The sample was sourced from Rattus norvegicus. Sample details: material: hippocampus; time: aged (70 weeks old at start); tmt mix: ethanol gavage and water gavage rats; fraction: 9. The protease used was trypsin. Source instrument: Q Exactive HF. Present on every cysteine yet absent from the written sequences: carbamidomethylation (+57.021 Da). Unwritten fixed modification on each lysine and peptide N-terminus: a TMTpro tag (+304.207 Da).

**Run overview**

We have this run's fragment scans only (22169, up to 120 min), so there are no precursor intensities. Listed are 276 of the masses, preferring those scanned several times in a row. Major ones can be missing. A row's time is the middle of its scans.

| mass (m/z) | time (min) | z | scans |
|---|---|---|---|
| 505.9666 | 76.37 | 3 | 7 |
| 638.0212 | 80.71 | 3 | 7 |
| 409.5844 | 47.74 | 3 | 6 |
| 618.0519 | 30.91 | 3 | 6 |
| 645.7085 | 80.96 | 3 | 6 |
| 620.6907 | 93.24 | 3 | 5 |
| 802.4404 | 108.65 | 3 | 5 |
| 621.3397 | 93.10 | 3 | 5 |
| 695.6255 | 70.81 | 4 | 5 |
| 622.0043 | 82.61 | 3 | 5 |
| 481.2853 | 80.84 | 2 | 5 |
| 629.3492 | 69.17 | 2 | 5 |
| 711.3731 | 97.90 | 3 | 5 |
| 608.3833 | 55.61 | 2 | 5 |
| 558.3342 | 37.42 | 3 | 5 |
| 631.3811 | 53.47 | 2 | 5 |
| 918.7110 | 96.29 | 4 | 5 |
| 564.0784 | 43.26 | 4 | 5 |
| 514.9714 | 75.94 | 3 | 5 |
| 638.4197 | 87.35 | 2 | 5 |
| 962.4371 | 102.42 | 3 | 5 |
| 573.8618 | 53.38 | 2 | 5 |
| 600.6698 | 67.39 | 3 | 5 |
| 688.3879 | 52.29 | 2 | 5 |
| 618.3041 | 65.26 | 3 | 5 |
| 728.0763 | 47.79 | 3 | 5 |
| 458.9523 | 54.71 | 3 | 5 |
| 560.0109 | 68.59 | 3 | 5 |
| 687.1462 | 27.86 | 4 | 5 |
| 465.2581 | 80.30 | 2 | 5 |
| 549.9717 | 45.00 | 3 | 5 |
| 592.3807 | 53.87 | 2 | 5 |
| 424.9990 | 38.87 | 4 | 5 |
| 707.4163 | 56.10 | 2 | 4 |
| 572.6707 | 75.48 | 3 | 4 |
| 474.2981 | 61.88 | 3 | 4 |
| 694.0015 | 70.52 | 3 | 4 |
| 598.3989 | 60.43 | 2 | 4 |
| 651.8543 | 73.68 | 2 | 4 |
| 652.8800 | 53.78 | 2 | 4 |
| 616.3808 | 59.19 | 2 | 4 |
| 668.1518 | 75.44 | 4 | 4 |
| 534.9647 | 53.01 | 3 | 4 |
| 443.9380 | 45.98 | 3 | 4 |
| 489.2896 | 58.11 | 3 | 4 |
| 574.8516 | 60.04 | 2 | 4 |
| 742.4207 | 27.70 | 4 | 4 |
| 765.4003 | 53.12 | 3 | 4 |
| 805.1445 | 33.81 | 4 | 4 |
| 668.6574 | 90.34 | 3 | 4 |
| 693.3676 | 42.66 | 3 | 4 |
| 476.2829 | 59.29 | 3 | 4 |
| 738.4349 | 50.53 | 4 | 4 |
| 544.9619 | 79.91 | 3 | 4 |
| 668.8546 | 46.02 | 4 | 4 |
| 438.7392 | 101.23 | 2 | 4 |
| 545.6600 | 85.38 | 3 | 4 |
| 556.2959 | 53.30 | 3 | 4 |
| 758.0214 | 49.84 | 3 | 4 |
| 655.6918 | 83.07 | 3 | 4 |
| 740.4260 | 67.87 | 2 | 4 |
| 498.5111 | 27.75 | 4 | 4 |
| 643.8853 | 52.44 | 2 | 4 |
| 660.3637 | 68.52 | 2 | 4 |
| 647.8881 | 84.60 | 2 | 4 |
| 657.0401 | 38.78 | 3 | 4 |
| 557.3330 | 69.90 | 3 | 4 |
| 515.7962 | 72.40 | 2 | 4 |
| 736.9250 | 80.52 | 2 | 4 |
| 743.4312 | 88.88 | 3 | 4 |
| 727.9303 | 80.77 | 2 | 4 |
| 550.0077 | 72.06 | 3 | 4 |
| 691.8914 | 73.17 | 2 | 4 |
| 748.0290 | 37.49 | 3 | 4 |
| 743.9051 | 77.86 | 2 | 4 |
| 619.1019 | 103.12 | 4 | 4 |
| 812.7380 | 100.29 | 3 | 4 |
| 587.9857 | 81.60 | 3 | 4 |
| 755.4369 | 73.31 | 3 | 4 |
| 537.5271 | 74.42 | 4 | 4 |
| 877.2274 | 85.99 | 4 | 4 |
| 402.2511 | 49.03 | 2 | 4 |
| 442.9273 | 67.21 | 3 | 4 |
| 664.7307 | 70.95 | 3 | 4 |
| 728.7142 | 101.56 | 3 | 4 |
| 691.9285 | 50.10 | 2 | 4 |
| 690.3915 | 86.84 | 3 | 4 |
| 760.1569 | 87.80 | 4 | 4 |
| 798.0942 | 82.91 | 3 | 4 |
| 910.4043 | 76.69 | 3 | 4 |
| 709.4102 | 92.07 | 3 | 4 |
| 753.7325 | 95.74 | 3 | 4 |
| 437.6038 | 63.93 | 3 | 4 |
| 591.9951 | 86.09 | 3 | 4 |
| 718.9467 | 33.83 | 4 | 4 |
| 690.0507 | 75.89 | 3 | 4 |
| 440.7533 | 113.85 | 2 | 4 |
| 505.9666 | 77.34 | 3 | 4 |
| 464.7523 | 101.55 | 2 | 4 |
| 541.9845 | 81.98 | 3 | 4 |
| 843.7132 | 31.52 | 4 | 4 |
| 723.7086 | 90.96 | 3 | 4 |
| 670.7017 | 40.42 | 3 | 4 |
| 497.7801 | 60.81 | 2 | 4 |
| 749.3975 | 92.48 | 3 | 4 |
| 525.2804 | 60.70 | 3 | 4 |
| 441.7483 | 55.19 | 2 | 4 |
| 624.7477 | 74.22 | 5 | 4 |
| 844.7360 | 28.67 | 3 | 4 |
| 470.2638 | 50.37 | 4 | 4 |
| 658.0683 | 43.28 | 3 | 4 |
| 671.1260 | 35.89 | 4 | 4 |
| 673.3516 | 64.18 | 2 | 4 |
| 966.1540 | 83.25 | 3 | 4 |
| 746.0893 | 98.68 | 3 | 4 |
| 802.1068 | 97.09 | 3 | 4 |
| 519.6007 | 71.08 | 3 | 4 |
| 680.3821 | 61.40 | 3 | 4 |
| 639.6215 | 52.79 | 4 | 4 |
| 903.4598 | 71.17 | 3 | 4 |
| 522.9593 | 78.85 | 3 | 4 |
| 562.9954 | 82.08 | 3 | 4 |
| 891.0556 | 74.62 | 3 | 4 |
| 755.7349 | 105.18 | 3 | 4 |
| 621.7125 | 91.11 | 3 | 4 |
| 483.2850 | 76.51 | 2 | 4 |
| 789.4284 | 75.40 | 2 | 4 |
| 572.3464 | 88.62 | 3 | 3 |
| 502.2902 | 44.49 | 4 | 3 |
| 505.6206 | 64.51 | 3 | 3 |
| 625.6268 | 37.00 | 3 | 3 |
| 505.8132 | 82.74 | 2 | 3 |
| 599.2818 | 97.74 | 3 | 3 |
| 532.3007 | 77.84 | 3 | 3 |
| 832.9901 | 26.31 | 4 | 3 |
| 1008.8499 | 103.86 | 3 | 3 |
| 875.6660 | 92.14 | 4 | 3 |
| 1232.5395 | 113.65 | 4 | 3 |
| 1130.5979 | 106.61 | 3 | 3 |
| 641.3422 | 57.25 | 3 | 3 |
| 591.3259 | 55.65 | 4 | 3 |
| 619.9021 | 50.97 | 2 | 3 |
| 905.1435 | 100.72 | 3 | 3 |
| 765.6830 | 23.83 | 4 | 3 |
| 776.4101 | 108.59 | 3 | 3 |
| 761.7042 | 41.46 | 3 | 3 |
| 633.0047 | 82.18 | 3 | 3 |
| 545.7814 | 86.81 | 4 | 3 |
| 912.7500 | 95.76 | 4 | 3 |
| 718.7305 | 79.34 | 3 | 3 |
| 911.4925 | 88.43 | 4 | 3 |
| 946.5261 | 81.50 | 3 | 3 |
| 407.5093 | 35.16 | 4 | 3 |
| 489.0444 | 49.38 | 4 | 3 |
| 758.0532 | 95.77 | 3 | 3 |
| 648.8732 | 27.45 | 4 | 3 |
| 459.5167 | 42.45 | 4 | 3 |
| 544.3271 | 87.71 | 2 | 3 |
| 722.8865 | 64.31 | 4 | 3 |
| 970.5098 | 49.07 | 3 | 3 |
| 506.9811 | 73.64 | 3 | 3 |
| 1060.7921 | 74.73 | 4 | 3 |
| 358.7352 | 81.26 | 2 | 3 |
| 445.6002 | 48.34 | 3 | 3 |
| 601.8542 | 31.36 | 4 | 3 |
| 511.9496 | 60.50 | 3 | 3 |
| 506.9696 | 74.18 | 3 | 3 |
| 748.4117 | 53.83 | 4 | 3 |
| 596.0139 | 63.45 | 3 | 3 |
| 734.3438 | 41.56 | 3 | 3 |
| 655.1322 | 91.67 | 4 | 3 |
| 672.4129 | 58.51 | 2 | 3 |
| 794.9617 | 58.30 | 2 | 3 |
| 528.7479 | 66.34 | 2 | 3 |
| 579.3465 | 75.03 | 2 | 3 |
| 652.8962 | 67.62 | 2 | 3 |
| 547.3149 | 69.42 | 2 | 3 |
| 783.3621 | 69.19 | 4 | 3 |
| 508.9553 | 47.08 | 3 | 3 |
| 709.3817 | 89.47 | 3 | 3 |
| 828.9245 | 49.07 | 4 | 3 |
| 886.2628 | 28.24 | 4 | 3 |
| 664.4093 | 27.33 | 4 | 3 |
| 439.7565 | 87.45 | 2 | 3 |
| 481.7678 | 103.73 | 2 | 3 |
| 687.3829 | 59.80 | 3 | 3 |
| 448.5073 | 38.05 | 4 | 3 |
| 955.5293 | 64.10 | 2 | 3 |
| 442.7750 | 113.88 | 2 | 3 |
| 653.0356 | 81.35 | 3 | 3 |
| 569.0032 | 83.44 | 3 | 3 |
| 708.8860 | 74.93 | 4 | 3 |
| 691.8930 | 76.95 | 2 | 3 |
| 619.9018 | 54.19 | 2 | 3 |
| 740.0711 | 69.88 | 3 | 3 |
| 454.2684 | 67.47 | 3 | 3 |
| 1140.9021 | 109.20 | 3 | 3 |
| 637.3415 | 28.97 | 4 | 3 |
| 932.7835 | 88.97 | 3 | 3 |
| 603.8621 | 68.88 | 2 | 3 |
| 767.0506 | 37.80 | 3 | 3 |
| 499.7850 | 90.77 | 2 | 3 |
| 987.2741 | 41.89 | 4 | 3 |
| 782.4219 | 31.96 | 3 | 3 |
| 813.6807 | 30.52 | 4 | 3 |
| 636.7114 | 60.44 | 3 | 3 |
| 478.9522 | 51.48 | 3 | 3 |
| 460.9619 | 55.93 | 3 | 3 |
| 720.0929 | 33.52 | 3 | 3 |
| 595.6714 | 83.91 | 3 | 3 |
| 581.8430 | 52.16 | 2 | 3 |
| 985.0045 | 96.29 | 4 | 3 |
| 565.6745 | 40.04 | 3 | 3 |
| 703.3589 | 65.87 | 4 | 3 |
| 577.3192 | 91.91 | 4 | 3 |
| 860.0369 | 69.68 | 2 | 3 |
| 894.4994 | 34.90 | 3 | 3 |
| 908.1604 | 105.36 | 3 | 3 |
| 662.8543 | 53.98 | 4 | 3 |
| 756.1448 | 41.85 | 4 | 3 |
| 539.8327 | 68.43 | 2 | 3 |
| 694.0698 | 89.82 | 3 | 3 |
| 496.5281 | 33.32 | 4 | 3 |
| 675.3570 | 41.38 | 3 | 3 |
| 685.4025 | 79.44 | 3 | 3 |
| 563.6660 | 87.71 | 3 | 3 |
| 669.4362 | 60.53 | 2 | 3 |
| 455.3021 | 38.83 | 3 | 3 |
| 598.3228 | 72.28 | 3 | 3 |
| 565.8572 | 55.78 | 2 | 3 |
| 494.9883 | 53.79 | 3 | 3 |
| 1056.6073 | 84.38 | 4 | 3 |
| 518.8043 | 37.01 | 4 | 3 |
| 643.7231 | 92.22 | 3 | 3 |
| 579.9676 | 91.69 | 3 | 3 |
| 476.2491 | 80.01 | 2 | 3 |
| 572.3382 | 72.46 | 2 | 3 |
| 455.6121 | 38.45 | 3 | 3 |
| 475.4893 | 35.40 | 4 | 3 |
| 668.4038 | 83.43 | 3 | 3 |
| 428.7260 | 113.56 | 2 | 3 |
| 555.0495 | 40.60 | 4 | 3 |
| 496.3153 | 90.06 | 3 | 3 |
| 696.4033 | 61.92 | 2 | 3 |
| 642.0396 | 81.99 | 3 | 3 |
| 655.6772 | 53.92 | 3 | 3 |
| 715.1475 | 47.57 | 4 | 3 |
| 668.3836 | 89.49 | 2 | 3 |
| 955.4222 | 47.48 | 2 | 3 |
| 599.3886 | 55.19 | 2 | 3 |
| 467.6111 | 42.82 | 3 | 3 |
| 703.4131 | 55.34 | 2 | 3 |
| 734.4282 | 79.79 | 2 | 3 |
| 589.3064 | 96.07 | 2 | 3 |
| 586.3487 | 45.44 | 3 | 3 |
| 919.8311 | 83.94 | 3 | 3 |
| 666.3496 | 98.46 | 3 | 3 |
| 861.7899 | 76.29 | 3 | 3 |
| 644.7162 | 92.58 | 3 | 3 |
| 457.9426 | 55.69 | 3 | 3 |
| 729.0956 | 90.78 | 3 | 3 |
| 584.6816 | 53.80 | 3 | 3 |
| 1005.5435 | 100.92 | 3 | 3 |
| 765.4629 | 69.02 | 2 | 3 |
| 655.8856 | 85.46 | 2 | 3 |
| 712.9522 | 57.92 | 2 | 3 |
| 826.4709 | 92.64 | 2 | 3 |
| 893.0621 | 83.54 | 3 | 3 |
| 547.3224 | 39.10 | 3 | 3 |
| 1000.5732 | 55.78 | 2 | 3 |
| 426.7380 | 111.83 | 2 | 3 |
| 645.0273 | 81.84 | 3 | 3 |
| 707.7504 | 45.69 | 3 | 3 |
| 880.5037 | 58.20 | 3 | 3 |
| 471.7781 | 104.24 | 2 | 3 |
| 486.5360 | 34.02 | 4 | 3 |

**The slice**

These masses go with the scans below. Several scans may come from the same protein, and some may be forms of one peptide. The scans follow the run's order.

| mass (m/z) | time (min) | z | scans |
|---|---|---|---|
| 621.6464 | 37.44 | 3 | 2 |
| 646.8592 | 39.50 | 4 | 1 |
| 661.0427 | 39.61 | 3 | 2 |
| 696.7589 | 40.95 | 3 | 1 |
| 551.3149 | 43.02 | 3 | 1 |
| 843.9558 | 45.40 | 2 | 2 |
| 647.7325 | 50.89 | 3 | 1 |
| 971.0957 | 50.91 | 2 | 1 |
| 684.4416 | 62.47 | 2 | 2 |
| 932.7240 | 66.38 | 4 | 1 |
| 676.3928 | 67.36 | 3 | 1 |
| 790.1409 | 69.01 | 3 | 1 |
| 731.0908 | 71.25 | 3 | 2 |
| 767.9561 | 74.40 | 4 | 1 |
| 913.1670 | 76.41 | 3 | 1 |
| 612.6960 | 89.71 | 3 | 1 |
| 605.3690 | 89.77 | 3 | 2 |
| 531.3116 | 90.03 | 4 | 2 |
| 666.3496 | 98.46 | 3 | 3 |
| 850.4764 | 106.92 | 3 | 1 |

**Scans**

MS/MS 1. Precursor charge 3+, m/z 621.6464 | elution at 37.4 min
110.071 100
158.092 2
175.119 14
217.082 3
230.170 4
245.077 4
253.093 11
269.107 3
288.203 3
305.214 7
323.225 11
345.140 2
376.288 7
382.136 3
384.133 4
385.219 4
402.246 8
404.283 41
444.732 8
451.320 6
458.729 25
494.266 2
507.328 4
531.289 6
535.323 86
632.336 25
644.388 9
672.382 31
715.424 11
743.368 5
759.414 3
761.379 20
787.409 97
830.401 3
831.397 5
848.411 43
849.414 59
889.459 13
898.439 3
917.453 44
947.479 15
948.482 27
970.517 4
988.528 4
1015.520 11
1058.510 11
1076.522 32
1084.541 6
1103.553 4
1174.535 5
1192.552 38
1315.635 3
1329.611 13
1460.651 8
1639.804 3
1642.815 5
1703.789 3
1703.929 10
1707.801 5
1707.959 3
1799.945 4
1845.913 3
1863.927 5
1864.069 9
Candidates, best first:
* VMHDEVSETENIR	99%
Protein: Ras-specific guanine nucleotide-releasing factor 1 (Rasgrf1, P28818)
Fragment ions:
110.071 immonium H
158.092 y1-NH3+
175.119 y1+
217.082 internal SE
245.077 internal DE
253.093 internal HD
269.107 internal MH
288.203 y2+
305.214 cleaved tag
345.140 internal TEN
376.288 a1+
382.136 internal HDE
384.133 internal MHD
385.219 y3-NH3+
402.246 y3+
404.283 b1+
458.729 b5++
507.328 a2+
531.289 y4+
535.323 b2+
632.336 y5+
644.388 a3+
672.382 b3+
743.368 y6-H2O+
759.414 a4+
761.379 y6+
787.409 b4+
830.401 y7-H2O+
848.411 y7+
898.439 b5-H2O+
947.479 y8+
1015.520 b6+
1058.510 y9-H2O+
1076.522 y9+
1084.541 b7-H2O+

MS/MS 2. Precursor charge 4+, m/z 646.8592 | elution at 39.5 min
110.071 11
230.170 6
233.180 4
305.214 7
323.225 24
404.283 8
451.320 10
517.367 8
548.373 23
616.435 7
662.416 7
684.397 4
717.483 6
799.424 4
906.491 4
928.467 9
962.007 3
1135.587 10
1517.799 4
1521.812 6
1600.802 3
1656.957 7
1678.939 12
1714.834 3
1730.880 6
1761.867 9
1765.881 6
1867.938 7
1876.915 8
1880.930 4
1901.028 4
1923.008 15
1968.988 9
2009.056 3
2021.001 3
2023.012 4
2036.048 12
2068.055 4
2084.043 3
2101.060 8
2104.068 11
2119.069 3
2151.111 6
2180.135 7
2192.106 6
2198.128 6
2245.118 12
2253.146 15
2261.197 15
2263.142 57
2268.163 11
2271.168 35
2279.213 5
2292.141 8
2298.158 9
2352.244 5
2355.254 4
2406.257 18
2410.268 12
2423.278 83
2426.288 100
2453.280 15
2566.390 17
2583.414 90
Candidates, best first: none found

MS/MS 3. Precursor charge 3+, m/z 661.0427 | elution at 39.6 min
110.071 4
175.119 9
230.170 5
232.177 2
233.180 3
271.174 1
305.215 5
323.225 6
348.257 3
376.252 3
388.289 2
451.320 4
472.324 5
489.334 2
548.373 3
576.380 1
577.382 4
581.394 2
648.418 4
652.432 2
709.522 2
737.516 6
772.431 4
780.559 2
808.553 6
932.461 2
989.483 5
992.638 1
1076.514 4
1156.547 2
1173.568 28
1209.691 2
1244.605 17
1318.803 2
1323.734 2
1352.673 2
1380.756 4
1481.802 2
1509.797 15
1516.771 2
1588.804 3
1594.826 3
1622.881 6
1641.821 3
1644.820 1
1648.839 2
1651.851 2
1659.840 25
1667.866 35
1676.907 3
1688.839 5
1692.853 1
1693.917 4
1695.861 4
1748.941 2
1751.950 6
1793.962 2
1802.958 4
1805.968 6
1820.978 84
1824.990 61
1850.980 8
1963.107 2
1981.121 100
Candidates, best first:
* KAPSGCGGGELALR	99%
Protein: DNA-binding protein inhibitor ID-4 (Id4, Q8CH17)
Fragment ions:
175.119 y1+
271.174 y2-NH3+
305.215 cleaved tag
472.324 y4+
709.522 a1+
737.516 b1+
772.431 y8+
780.559 a2+
808.553 b2+
932.461 y9+
989.483 y10+
992.638 b4+
1076.514 y11+
1156.547 y12-NH3+
1173.568 y12+
1209.691 b6+
1244.605 y13+
1323.734 b8+
1380.756 b9+
1481.802 a10+
1509.797 b10+
1622.881 b11+
1676.907 b12-NH3+
1693.917 b12+
1981.121 precursor+

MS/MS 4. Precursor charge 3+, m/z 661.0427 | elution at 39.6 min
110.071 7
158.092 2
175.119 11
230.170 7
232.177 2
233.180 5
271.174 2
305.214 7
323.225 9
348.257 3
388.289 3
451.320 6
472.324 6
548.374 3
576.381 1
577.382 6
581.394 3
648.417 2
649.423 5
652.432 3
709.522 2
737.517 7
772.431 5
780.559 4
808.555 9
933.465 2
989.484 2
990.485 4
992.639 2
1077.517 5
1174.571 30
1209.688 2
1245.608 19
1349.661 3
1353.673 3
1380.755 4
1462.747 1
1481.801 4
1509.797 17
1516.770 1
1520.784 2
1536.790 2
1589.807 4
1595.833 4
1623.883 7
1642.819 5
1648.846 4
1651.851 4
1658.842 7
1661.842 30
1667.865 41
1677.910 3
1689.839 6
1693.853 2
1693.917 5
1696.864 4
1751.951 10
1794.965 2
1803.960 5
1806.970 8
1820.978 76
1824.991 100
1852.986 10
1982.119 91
The same precursor as scan 3 and at about the same time. The peaks in common include scan 3's b6+, b9+, b10+, b12+, y1+, y4+, y8+ and y10+.
Candidates, best first:
* KAPSGCGGGELALR	90%
Protein: DNA-binding protein inhibitor ID-4 (Id4, Q8CH17)
Fragment ions:
158.092 y1-NH3+
175.119 y1+
271.174 y2-NH3+
305.214 cleaved tag
472.324 y4+
709.522 a1+
737.517 b1+
772.431 y8+
780.559 a2+
808.555 b2+
989.484 y10+
992.639 b4+
1209.688 b6+
1380.755 b9+
1481.801 a10+
1509.797 b10+
1693.917 b12+

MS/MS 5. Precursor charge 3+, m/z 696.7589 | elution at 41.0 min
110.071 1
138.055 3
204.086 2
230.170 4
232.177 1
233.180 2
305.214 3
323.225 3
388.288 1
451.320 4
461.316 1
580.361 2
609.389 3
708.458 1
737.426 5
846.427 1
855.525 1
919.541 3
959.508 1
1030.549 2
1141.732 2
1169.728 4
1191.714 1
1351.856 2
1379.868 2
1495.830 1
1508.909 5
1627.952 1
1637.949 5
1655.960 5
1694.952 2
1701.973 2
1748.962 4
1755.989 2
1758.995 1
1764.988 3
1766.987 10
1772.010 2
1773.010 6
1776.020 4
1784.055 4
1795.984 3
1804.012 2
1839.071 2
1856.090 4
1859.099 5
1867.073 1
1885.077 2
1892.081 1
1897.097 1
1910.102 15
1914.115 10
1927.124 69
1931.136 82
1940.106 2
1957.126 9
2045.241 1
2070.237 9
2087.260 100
Candidates, best first:
* RFEKPLEEK	90%
Protein: SERPINE1 mRNA-binding protein 1 (Serbp1, Q6AXS5)
Fragment ions:
305.214 cleaved tag
451.320 y1+
461.316 b1+
580.361 y2+
737.426 b3+
919.541 y5+
1141.732 a4+
1169.728 b4+
1379.868 b6+
1508.909 b7+
1627.952 y8+
1637.949 b8+

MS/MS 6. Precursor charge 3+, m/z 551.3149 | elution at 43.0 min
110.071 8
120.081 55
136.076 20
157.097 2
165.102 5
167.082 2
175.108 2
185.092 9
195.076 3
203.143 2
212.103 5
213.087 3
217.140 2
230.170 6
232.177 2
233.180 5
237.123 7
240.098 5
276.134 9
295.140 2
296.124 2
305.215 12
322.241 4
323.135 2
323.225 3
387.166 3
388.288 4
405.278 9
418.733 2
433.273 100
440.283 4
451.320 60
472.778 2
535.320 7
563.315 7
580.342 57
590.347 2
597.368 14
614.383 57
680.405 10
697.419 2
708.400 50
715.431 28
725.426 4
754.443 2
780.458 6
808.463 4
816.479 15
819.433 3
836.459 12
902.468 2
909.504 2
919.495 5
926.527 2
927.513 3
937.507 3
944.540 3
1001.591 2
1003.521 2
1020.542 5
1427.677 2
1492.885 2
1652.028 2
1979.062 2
Candidates, best first:
* QFQQTTYK	99%
Protein: Ras-specific guanine nucleotide-releasing factor 1 (Rasgrf1, P28818)
Fragment ions:
120.081 immonium F
136.076 immonium Y
276.134 internal FQ
305.215 cleaved tag
405.278 a1+
433.273 b1+
451.320 y1+
563.315 b2-NH3+
580.342 b2+
614.383 y2+
680.405 a3+
697.419 y3-H2O+
708.400 b3+
715.431 y3+
808.463 a4+
816.479 y4+
819.433 b4-NH3+
836.459 b4+
919.495 b5-H2O+
926.527 y5-H2O+
927.513 y5-NH3+
937.507 b5+
944.540 y5+
1020.542 b6-H2O+

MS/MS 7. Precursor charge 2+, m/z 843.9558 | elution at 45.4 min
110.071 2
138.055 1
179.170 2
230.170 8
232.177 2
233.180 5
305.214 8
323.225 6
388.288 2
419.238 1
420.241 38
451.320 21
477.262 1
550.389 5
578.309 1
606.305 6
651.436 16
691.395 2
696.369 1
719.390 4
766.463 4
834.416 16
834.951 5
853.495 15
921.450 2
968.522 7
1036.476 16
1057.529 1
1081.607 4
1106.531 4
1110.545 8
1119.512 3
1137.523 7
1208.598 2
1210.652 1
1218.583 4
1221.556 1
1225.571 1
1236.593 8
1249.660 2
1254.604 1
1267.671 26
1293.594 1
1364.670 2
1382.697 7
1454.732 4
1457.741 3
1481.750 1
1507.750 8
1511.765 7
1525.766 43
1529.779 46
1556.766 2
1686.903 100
Candidates, best first:
* N[Deamidated]GEIDSDTVK	99%
Protein: ATP-dependent 6-phosphofructokinase, platelet type (Pfkp, P47860)
Fragment ions:
305.214 cleaved tag
420.241 b1+
451.320 y1+
477.262 b2+
550.389 y2+
578.309 a3+
606.305 b3+
651.436 y3+
691.395 a4+
719.390 b4+
766.463 y4+
834.416 b5+
834.951 precursor-H2O++
853.495 y5+
921.450 b6+
968.522 y6+
1036.476 b7+
1081.607 y7+
1119.512 b8-H2O+
1137.523 b8+
1208.598 a9+
1210.652 y8+
1218.583 b9-H2O+
1236.593 b9+
1249.660 y9-H2O+
1267.671 y9+
1686.903 precursor+

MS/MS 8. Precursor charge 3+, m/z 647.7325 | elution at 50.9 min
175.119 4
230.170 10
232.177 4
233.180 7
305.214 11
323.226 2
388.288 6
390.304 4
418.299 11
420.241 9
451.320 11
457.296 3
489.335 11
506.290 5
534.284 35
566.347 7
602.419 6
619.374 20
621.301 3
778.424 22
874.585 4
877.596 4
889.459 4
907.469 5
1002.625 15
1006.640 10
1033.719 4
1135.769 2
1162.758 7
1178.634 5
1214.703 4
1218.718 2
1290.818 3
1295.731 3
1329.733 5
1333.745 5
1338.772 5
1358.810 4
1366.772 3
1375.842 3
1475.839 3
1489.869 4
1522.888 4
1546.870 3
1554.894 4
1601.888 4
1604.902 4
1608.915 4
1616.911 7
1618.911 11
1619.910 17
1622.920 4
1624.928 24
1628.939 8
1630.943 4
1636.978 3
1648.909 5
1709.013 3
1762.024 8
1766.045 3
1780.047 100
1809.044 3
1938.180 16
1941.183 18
Candidates, best first:
* LAIKEPDDK	99%
Protein: ATP-dependent 6-phosphofructokinase, platelet type (Pfkp, P47860)
Fragment ions:
305.214 cleaved tag
390.304 a1+
418.299 b1+
451.320 y1+
489.335 b2+
566.347 y2+
602.419 b3+
778.424 y4+
889.459 y5-H2O+
907.469 y5+
1358.810 b7-NH3+
1375.842 b7+
1941.183 precursor+

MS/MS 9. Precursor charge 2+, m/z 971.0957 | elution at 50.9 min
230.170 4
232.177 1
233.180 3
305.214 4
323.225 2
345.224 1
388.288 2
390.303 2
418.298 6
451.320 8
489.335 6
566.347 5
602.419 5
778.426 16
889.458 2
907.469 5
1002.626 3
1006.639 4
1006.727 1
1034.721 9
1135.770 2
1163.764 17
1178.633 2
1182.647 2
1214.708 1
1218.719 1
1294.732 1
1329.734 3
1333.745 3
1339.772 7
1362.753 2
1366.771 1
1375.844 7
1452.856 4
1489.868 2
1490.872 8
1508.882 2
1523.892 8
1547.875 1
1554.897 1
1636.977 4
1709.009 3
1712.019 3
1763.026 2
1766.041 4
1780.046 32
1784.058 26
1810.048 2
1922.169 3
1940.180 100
Same neutral mass as scan 8, at another charge and at about the same time. Shared peaks include that scan's b1+, b2+, b3+, b7+, y1+, y2+, y4+ and y5+.
Candidates, best first:
* LAIKEPDDK	99%
Protein: ATP-dependent 6-phosphofructokinase, platelet type (Pfkp, P47860)
Fragment ions:
305.214 cleaved tag
390.303 a1+
418.298 b1+
451.320 y1+
489.335 b2+
566.347 y2+
602.419 b3+
778.426 y4+
889.458 y5-H2O+
907.469 y5+
1006.727 a4+
1034.721 b4+
1135.770 a5+
1163.764 b5+
1339.772 y6+
1375.844 b7+
1452.856 y7+
1490.872 b8+
1523.892 y8+

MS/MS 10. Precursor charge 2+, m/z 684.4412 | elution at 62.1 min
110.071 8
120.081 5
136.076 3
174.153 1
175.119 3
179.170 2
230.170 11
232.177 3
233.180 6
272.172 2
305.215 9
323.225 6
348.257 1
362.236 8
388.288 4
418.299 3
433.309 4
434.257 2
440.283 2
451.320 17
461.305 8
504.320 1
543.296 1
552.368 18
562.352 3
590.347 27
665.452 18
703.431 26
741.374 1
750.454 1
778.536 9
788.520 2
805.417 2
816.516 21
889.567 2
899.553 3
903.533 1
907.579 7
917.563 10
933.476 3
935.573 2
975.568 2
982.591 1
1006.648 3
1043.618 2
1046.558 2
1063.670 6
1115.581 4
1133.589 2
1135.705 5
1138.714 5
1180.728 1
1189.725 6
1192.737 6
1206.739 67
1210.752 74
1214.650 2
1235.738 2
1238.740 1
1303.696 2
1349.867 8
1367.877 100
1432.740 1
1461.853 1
Candidates, best first:
* GVEILTK	99%
Protein: Methionine aminopeptidase-like 1 (Predicted), isoform CRA_a (Metapl1_predicted, A6HM51)
Fragment ions:
305.215 cleaved tag
362.236 b1+
433.309 a2+
451.320 y1+
461.305 b2+
552.368 y2+
562.352 a3+
590.347 b3+
665.452 y3+
703.431 b4+
778.536 y4+
788.520 a5+
816.516 b5+
889.567 y5-H2O+
899.553 b6-H2O+
907.579 y5+
917.563 b6+
1006.648 y6+
1367.877 precursor+

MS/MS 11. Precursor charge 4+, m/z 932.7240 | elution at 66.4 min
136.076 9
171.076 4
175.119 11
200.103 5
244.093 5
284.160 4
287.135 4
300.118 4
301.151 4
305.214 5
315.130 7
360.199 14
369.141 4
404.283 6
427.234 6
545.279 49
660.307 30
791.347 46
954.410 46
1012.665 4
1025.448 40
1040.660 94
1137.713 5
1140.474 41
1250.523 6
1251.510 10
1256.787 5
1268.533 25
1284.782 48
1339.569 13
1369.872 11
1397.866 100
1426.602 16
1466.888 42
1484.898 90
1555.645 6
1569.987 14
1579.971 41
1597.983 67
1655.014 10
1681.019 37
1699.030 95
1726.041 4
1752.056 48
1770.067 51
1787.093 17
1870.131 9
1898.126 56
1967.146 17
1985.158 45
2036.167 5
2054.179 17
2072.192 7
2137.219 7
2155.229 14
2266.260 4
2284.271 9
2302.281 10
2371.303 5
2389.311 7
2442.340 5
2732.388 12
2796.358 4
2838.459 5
Candidates, best first:
* TTTKPFISITAQSSTESAQDAYMDGQGQR	99%
Protein: Disks large-associated protein 1 (Dlgap1, P97836)
Fragment ions:
136.076 immonium Y
175.119 y1+
200.103 internal AQ
244.093 internal QD
287.135 internal AQS
301.151 internal TAQ
305.214 cleaved tag
315.130 internal AQD
360.199 y3+
545.279 y5+
660.307 y6+
791.347 y7+
954.410 y8+
1012.665 a4+
1025.448 y9+
1040.660 b4+
1137.713 b5+
1140.474 y10+
1250.523 y11-H2O+
1251.510 y11-NH3+
1256.787 a6+
1268.533 y11+
1284.782 b6+
1339.569 y12+
1369.872 a7+
1397.866 b7+
1426.602 y13+
1466.888 b8-H2O+
1484.898 b8+
1555.645 y14+
1569.987 a9+
1579.971 b9-H2O+
1597.983 b9+
1681.019 b10-H2O+
1699.030 b10+
1752.056 b11-H2O+
1770.067 b11+
1870.131 a12+
1898.126 b12+
1967.146 b13-H2O+
1985.158 b13+
2054.179 b14-H2O+
2072.192 b14+
2155.229 b15-H2O+
2284.271 b16-H2O+
2302.281 b16+
2371.303 b17-H2O+
2389.311 b17+
2442.340 b18-H2O+

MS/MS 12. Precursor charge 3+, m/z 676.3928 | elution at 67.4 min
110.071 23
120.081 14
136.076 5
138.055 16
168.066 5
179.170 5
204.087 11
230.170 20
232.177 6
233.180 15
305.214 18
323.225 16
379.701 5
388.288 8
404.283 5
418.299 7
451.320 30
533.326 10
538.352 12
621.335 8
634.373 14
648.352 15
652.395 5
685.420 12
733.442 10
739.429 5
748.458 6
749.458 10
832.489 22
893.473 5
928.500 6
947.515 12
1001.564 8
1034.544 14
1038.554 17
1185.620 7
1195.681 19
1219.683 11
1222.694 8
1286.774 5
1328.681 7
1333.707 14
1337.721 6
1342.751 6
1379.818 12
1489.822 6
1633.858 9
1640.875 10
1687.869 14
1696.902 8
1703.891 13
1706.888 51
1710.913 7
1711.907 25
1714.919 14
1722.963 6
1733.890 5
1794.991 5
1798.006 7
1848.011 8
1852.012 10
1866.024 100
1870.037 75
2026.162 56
Candidates, best first:
* LDDKDFFSK	99%
Protein: Copine 4 (Cpne4, A0ABK0LVU1)
Fragment ions:
120.081 immonium F
305.214 cleaved tag
418.299 b1+
451.320 y1+
533.326 b2+
538.352 y2+
648.352 b3+
685.420 y3+
832.489 y4+
947.515 y5+
1195.681 b5+
1342.751 b6+
1379.818 y6+
1489.822 b7+

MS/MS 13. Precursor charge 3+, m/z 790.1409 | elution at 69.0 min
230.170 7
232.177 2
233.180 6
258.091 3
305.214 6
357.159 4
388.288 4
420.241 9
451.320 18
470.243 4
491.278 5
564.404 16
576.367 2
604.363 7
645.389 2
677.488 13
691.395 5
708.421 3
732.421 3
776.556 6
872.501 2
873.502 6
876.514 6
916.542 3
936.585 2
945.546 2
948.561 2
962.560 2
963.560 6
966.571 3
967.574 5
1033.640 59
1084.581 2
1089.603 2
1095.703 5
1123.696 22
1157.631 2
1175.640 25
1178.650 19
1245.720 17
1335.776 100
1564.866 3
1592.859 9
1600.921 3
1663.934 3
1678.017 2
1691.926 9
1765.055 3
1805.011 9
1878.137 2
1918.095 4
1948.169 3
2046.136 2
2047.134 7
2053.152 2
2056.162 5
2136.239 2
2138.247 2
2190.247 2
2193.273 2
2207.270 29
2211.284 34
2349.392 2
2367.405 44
Candidates, best first:
* DALSKPDPCVILK	99%
Protein: Copine 4 (Cpne4, A0ABK0LVU1)
Fragment ions:
258.091 internal PC
305.214 cleaved tag
357.159 internal PCV
420.241 b1+
451.320 y1+
470.243 internal PCVI
491.278 b2+
564.404 y2+
576.367 a3+
604.363 b3+
645.389 internal KPD
677.488 y3+
691.395 b4+
732.421 internal SKPD
776.556 y4+
936.585 y5+
966.571 y12-NH3++
1033.640 y6+
1095.703 a5+
1123.696 b5+
1245.720 y8+
1335.776 b7+
1564.866 a9+
1592.859 b9+
1663.934 a10+
1678.017 y9+
1691.926 b10+
1765.055 y10+
1805.011 b11+
1878.137 y11+
1918.095 b12+

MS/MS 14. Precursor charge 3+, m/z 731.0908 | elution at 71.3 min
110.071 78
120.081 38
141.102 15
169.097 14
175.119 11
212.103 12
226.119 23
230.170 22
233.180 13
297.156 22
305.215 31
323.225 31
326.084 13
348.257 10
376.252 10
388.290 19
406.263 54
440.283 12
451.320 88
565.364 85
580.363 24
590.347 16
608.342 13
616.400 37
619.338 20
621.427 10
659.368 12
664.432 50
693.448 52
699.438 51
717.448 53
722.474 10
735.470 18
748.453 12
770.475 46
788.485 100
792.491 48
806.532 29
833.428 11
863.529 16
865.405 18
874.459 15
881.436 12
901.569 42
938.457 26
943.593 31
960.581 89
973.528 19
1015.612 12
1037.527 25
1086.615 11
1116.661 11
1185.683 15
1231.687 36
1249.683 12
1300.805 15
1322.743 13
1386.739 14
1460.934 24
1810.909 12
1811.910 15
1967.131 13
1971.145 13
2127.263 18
Candidates, best first:
* TPLTALNTDPAGAVNK	99%
Protein: DNA-binding protein inhibitor ID-4 (Id4, Q8CH17)
Fragment ions:
141.102 internal PA-CO
169.097 internal PA
226.119 internal PAG
297.156 internal PAGA
305.215 cleaved tag
406.263 b1+
451.320 y1+
565.364 y2+
616.400 b3+
664.432 y3+
699.438 b4-H2O+
717.448 b4+
735.470 y4+
770.475 b5-H2O+
788.485 b5+
792.491 y5+
863.529 y6+
901.569 b6+
960.581 y7+
1015.612 b7+
1116.661 b8+
1231.687 b9+

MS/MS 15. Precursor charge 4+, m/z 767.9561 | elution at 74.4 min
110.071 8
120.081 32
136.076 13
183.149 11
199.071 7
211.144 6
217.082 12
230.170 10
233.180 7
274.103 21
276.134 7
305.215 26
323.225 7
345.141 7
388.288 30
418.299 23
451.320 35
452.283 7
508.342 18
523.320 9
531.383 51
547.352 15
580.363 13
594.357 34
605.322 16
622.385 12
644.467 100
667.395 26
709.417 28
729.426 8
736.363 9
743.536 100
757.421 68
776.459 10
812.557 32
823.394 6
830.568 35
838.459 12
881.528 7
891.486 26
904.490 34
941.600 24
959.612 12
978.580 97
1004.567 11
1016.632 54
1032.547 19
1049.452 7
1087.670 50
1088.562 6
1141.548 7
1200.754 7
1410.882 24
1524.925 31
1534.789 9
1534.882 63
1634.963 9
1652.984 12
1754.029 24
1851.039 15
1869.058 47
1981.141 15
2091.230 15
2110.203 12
Candidates, best first:
* IIIVSEGAIDTQNKPITSEK	99%
Protein: ATP-dependent 6-phosphofructokinase, platelet type (Pfkp, P47860)
Fragment ions:
183.149 internal PI-CO
199.071 internal SE-H2O
211.144 internal PI
217.082 internal SE
274.103 internal SEG
305.215 cleaved tag
345.141 internal DTQ
418.299 b1+
451.320 y1+
531.383 b2+
547.352 internal NK
580.363 y2+
644.467 b3+
667.395 y3+
743.536 b4+
776.459 internal TQNK
812.557 b5-H2O+
830.568 b5+
881.528 y5+
941.600 b6-H2O+
959.612 b6+
978.580 y6+
1016.632 b7+
1087.670 b8+
1200.754 b9+
1410.882 y7+
1524.925 y8+
1634.963 y9-H2O+
1652.984 y9+
1754.029 y10+
1851.039 y11-H2O+
1869.058 y11+
2091.230 b14+
2110.203 y14+

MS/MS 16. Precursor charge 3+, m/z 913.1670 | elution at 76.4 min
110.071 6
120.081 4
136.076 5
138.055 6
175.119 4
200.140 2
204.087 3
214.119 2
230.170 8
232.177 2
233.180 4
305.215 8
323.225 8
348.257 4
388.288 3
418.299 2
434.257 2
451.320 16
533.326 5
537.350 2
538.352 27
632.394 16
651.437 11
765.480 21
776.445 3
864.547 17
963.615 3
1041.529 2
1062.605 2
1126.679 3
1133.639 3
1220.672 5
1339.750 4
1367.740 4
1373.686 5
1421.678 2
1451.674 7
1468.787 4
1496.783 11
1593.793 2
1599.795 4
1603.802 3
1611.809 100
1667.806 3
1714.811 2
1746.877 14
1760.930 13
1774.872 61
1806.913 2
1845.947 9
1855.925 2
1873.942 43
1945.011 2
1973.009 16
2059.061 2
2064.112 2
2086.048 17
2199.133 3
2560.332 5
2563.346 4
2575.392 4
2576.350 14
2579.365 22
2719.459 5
Candidates, best first:
* SFRPAAQASFEDYVVNISK	99%
Protein: RING-type E3 ubiquitin transferase (Trim36, F1LY63)
Fragment ions:
120.081 immonium F
136.076 immonium Y
214.119 internal VN
305.215 cleaved tag
451.320 y1+
538.352 y2+
651.437 y3+
765.480 y4+
864.547 y5+
963.615 y6+
1062.605 b7+
1126.679 y7+
1133.639 b8+
1220.672 b9+
1339.750 a10+
1367.740 b10+
1468.787 a11+
1496.783 b11+
1593.793 b12-H2O+
1611.809 b12+
1746.877 a13+
1774.872 b13+
1845.947 a14+
1855.925 b14-H2O+
1873.942 b14+
1945.011 a15+
1973.009 b15+

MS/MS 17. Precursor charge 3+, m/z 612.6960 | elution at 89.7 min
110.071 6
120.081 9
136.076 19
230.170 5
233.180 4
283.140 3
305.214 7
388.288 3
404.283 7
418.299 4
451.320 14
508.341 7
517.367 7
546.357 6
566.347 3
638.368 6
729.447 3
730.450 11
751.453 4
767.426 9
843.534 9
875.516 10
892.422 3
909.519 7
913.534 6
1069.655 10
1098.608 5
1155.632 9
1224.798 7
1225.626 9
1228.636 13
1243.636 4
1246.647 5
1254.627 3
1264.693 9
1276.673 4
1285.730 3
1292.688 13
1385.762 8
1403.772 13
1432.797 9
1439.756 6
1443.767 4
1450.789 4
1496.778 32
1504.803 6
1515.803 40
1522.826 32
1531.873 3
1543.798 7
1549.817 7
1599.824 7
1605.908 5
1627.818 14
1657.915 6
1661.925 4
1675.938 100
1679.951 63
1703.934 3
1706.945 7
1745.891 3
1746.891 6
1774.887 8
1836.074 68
Candidates, best first: unknown

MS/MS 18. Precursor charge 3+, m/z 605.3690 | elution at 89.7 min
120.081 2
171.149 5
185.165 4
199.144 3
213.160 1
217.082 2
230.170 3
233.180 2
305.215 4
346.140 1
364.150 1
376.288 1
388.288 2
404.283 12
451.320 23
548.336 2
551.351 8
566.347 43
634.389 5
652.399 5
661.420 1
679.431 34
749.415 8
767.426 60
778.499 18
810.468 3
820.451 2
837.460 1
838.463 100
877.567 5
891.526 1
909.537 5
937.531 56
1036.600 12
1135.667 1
Candidates, best first:
* VFTDAVVVLDK	99%
Protein: Ras-specific guanine nucleotide-releasing factor 1 (Rasgrf1, P28818)
Fragment ions:
120.081 immonium F
171.149 internal VV-CO
185.165 internal VL-CO
199.144 internal VV
213.160 internal VL
217.082 internal TD
305.215 cleaved tag
346.140 internal FTD-H2O
364.150 internal FTD
376.288 a1+
404.283 b1+
451.320 y1+
548.336 y2-H2O+
551.351 b2+
566.347 y2+
634.389 b3-H2O+
652.399 b3+
661.420 y3-H2O+
679.431 y3+
749.415 b4-H2O+
767.426 b4+
778.499 y4+
810.468 a5+
820.451 b5-H2O+
838.463 b5+
877.567 y5+
909.537 a6+
937.531 b6+
1036.600 b7+
1135.667 b8+

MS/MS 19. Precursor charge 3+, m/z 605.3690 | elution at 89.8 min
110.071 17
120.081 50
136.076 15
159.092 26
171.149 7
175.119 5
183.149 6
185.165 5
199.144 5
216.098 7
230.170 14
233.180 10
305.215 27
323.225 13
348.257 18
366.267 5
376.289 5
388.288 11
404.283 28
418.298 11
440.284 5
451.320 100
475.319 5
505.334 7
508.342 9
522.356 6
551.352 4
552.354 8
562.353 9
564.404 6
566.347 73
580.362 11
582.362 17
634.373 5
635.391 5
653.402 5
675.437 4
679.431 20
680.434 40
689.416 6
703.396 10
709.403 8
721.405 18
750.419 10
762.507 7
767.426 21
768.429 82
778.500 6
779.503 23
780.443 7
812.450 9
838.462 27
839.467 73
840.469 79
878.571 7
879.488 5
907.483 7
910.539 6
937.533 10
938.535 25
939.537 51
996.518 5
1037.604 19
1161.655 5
Same precursor as scan 18 and at about the same time. Shared peaks include scan 18's b2+, b4+, b5+, b6+, y1+, y2+, y3+ and y4+.
Candidates, best first:
* VFTDAVVVLDK	99%
Protein: Ras-specific guanine nucleotide-releasing factor 1 (Rasgrf1, P28818)
Fragment ions:
120.081 immonium F
305.215 cleaved tag
376.289 a1+
404.283 b1+
451.320 y1+
551.352 b2+
566.347 y2+
679.431 y3+
767.426 b4+
778.500 y4+
838.462 b5+
937.533 b6+

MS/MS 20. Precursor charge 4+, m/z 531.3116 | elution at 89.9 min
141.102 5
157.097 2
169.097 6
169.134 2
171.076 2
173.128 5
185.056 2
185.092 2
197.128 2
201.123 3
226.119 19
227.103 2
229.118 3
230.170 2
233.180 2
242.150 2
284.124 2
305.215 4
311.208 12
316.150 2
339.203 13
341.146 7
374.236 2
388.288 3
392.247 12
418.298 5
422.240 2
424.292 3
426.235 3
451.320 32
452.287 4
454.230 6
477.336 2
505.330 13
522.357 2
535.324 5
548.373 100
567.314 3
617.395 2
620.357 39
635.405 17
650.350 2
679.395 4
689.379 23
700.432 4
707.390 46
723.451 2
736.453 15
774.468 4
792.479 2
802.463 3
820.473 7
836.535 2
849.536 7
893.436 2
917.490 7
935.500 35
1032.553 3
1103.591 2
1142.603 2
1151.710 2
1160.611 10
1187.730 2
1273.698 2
Candidates, best first:
* SLDSLDPAGLLTSPK	99%
Protein: Disks large-associated protein 1 (Dlgap1, P97836)
Fragment ions:
141.102 internal PA-CO
157.097 internal SP-CO
169.097 internal PA
173.128 internal SL-CO
185.092 internal SP
201.123 internal SL
226.119 internal PAG
229.118 internal LD
242.150 internal AGL
284.124 internal DPA
305.215 cleaved tag
316.150 internal LDS
339.203 internal PAGL
341.146 internal DPAG
392.247 b1+
451.320 y1+
452.287 internal PAGLL
477.336 a2+
505.330 b2+
548.373 y2+
617.395 y3-H2O+
620.357 b3+
635.405 y3+
679.395 a4+
689.379 b4-H2O+
707.390 b4+
736.453 y4+
792.479 a5+
802.463 b5-H2O+
820.473 b5+
849.536 y5+
917.490 b6-H2O+
935.500 b6+
1032.553 b7+
1103.591 b8+
1142.603 b9-H2O+
1160.611 b9+
1187.730 y9+
1273.698 b10+

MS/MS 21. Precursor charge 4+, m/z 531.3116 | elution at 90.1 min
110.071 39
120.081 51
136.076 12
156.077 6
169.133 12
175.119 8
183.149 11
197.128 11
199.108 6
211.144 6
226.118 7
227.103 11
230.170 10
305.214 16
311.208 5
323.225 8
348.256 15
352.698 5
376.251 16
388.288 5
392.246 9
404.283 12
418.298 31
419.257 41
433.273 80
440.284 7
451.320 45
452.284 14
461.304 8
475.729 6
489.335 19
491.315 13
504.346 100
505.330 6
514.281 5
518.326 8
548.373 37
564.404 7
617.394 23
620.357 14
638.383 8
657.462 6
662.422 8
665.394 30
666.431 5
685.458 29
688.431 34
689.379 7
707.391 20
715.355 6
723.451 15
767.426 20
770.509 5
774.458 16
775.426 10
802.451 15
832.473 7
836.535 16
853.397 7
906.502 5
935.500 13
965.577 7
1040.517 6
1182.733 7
The same precursor as scan 20 and at about the same time. Shared peaks include that scan's b1+, b2+, b3+, b4+, b6+, y1+ and y2+.
Candidates, best first:
* SLDSLDPAGLLTSPK	99%
Protein: Disks large-associated protein 1 (Dlgap1, P97836)
Fragment ions:
305.214 cleaved tag
392.246 b1+
451.320 y1+
505.330 b2+
548.373 y2+
617.394 y3-H2O+
620.357 b3+
689.379 b4-H2O+
707.391 b4+
935.500 b6+

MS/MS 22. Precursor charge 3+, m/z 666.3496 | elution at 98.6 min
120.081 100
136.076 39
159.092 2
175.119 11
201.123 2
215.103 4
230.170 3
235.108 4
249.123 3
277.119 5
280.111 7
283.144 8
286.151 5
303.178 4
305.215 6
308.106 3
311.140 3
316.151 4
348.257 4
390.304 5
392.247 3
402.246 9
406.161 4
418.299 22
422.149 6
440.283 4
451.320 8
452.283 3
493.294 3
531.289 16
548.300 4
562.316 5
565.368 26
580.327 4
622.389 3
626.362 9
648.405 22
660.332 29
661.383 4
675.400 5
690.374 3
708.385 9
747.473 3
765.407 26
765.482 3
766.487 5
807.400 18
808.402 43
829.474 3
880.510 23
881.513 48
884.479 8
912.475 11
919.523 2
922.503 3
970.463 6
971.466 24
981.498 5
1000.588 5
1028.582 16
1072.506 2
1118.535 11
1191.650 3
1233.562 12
Candidates, best first:
* LFTVDFYFEEVQR	99%
Protein: Copine 4 (Cpne4, A0ABK0LVU1)
Fragment ions:
120.081 immonium F
136.076 immonium Y
175.119 y1+
201.123 internal TV
215.103 internal VD
249.123 internal FT
277.119 internal FE
283.144 internal FY-CO
286.151 y2-NH3+
303.178 y2+
305.215 cleaved tag
311.140 internal FY
316.151 internal TVD
390.304 a1+
402.246 y3+
406.161 internal FEE
418.299 b1+
531.289 y4+
565.368 b2+
648.405 b3-H2O+
660.332 y5+
747.473 b4-H2O+
765.482 b4+
807.400 y6+
880.510 b5+
970.463 y7+

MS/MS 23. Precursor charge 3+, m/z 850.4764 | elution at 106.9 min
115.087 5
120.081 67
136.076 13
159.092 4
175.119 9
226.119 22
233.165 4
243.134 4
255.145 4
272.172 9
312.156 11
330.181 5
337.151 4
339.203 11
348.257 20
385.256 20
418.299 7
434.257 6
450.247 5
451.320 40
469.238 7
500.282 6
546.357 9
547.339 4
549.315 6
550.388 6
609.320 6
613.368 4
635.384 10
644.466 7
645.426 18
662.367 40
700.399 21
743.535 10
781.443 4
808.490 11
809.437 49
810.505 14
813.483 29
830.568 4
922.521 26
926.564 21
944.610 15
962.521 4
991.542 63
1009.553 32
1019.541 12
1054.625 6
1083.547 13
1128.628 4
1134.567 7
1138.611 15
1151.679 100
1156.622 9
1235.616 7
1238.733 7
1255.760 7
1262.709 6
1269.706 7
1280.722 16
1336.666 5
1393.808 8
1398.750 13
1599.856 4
Candidates, best first:
* ELDFLSFLEPQIISIDLPR	99%
Protein: Reelin (Reln, P58751)
Fragment ions:
120.081 immonium F
175.119 y1+
226.119 internal PQ
243.134 internal LE
255.145 y2-NH3+
272.172 y2+
339.203 internal PQI
385.256 y3+
434.257 b1+
500.282 y4+
547.339 b2+
613.368 y5+
662.367 b3+
700.399 y6+
781.443 a4+
809.437 b4+
813.483 y7+
922.521 b5+
926.564 y8+
991.542 b6-H2O+
1009.553 b6+
1054.625 y9+
1128.628 a7+
1138.611 b7-H2O+
1151.679 y10+
1156.622 b7+
1262.709 y11-H2O+
1269.706 b8+
1280.722 y11+
1393.808 y12+
1398.750 b9+

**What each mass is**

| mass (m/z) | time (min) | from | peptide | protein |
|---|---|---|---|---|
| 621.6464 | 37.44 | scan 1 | VMHDEVSETENIR | Rasgrf1 |
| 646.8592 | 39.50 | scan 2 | unknown | - |
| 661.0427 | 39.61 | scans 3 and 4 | KAPSGCGGGELALR | Id4 |
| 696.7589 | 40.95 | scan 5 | RFEKPLEEK | Serbp1 |
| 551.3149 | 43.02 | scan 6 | QFQQTTYK | Rasgrf1 |
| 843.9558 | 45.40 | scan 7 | N[Deamidated]GEIDSDTVK | Pfkp |
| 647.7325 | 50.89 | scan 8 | LAIKEPDDK | Pfkp |
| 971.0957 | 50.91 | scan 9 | LAIKEPDDK | Pfkp |
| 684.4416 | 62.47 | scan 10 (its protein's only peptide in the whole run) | GVEILTK | Methionine aminopeptidase-like 1 (Predicted), isoform CRA_a (A6HM51) (rests on one peptide) |
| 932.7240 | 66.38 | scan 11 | TTTKPFISITAQSSTESAQDAYMDGQGQR | Dlgap1 |
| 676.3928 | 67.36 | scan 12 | LDDKDFFSK | Cpne4 |
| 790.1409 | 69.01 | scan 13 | DALSKPDPCVILK | Cpne4 |
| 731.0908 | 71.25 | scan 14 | TPLTALNTDPAGAVNK | Id4 |
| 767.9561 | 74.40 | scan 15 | IIIVSEGAIDTQNKPITSEK | Pfkp |
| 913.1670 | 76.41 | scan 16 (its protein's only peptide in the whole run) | SFRPAAQASFEDYVVNISK | Trim36 (rests on one peptide) |
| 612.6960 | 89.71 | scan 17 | unknown | - |
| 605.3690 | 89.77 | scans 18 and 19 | VFTDAVVVLDK | Rasgrf1 |
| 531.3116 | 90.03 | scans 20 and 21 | SLDSLDPAGLLTSPK | Dlgap1 |
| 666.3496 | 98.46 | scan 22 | LFTVDFYFEEVQR | Cpne4 |
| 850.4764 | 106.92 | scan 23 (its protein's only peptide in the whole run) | ELDFLSFLEPQIISIDLPR | Reln (rests on one peptide) |

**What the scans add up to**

- Scans 1, 6, 18 and 19: 3 peptides of Ras-specific guanine nucleotide-releasing factor 1 (Rasgrf1, P28818). These scans cover residues 422-434, 665-675 and 1201-1208 of its 1244 residues.
- Scans 3, 4 and 14: 2 peptides of DNA-binding protein inhibitor ID-4 (Id4, Q8CH17). These scans cover residues 13-26 and 138-153 of its 161 residues.
- Scans 7, 8, 9 and 15: 3 peptides of ATP-dependent 6-phosphofructokinase, platelet type (Pfkp, P47860). These scans cover residues 151-160, 268-287 and 397-405 of its 788 residues.
- Scans 11, 20 and 21: 2 peptides of Disks large-associated protein 1 (Dlgap1, P97836). These scans cover residues 425-439 and 565-593 of its 992 residues.
- Scans 12, 13 and 22: 3 peptides of Copine 4 (Cpne4, A0ABK0LVU1). These scans cover residues 57-69, 96-108 and 184-192 of its 575 residues.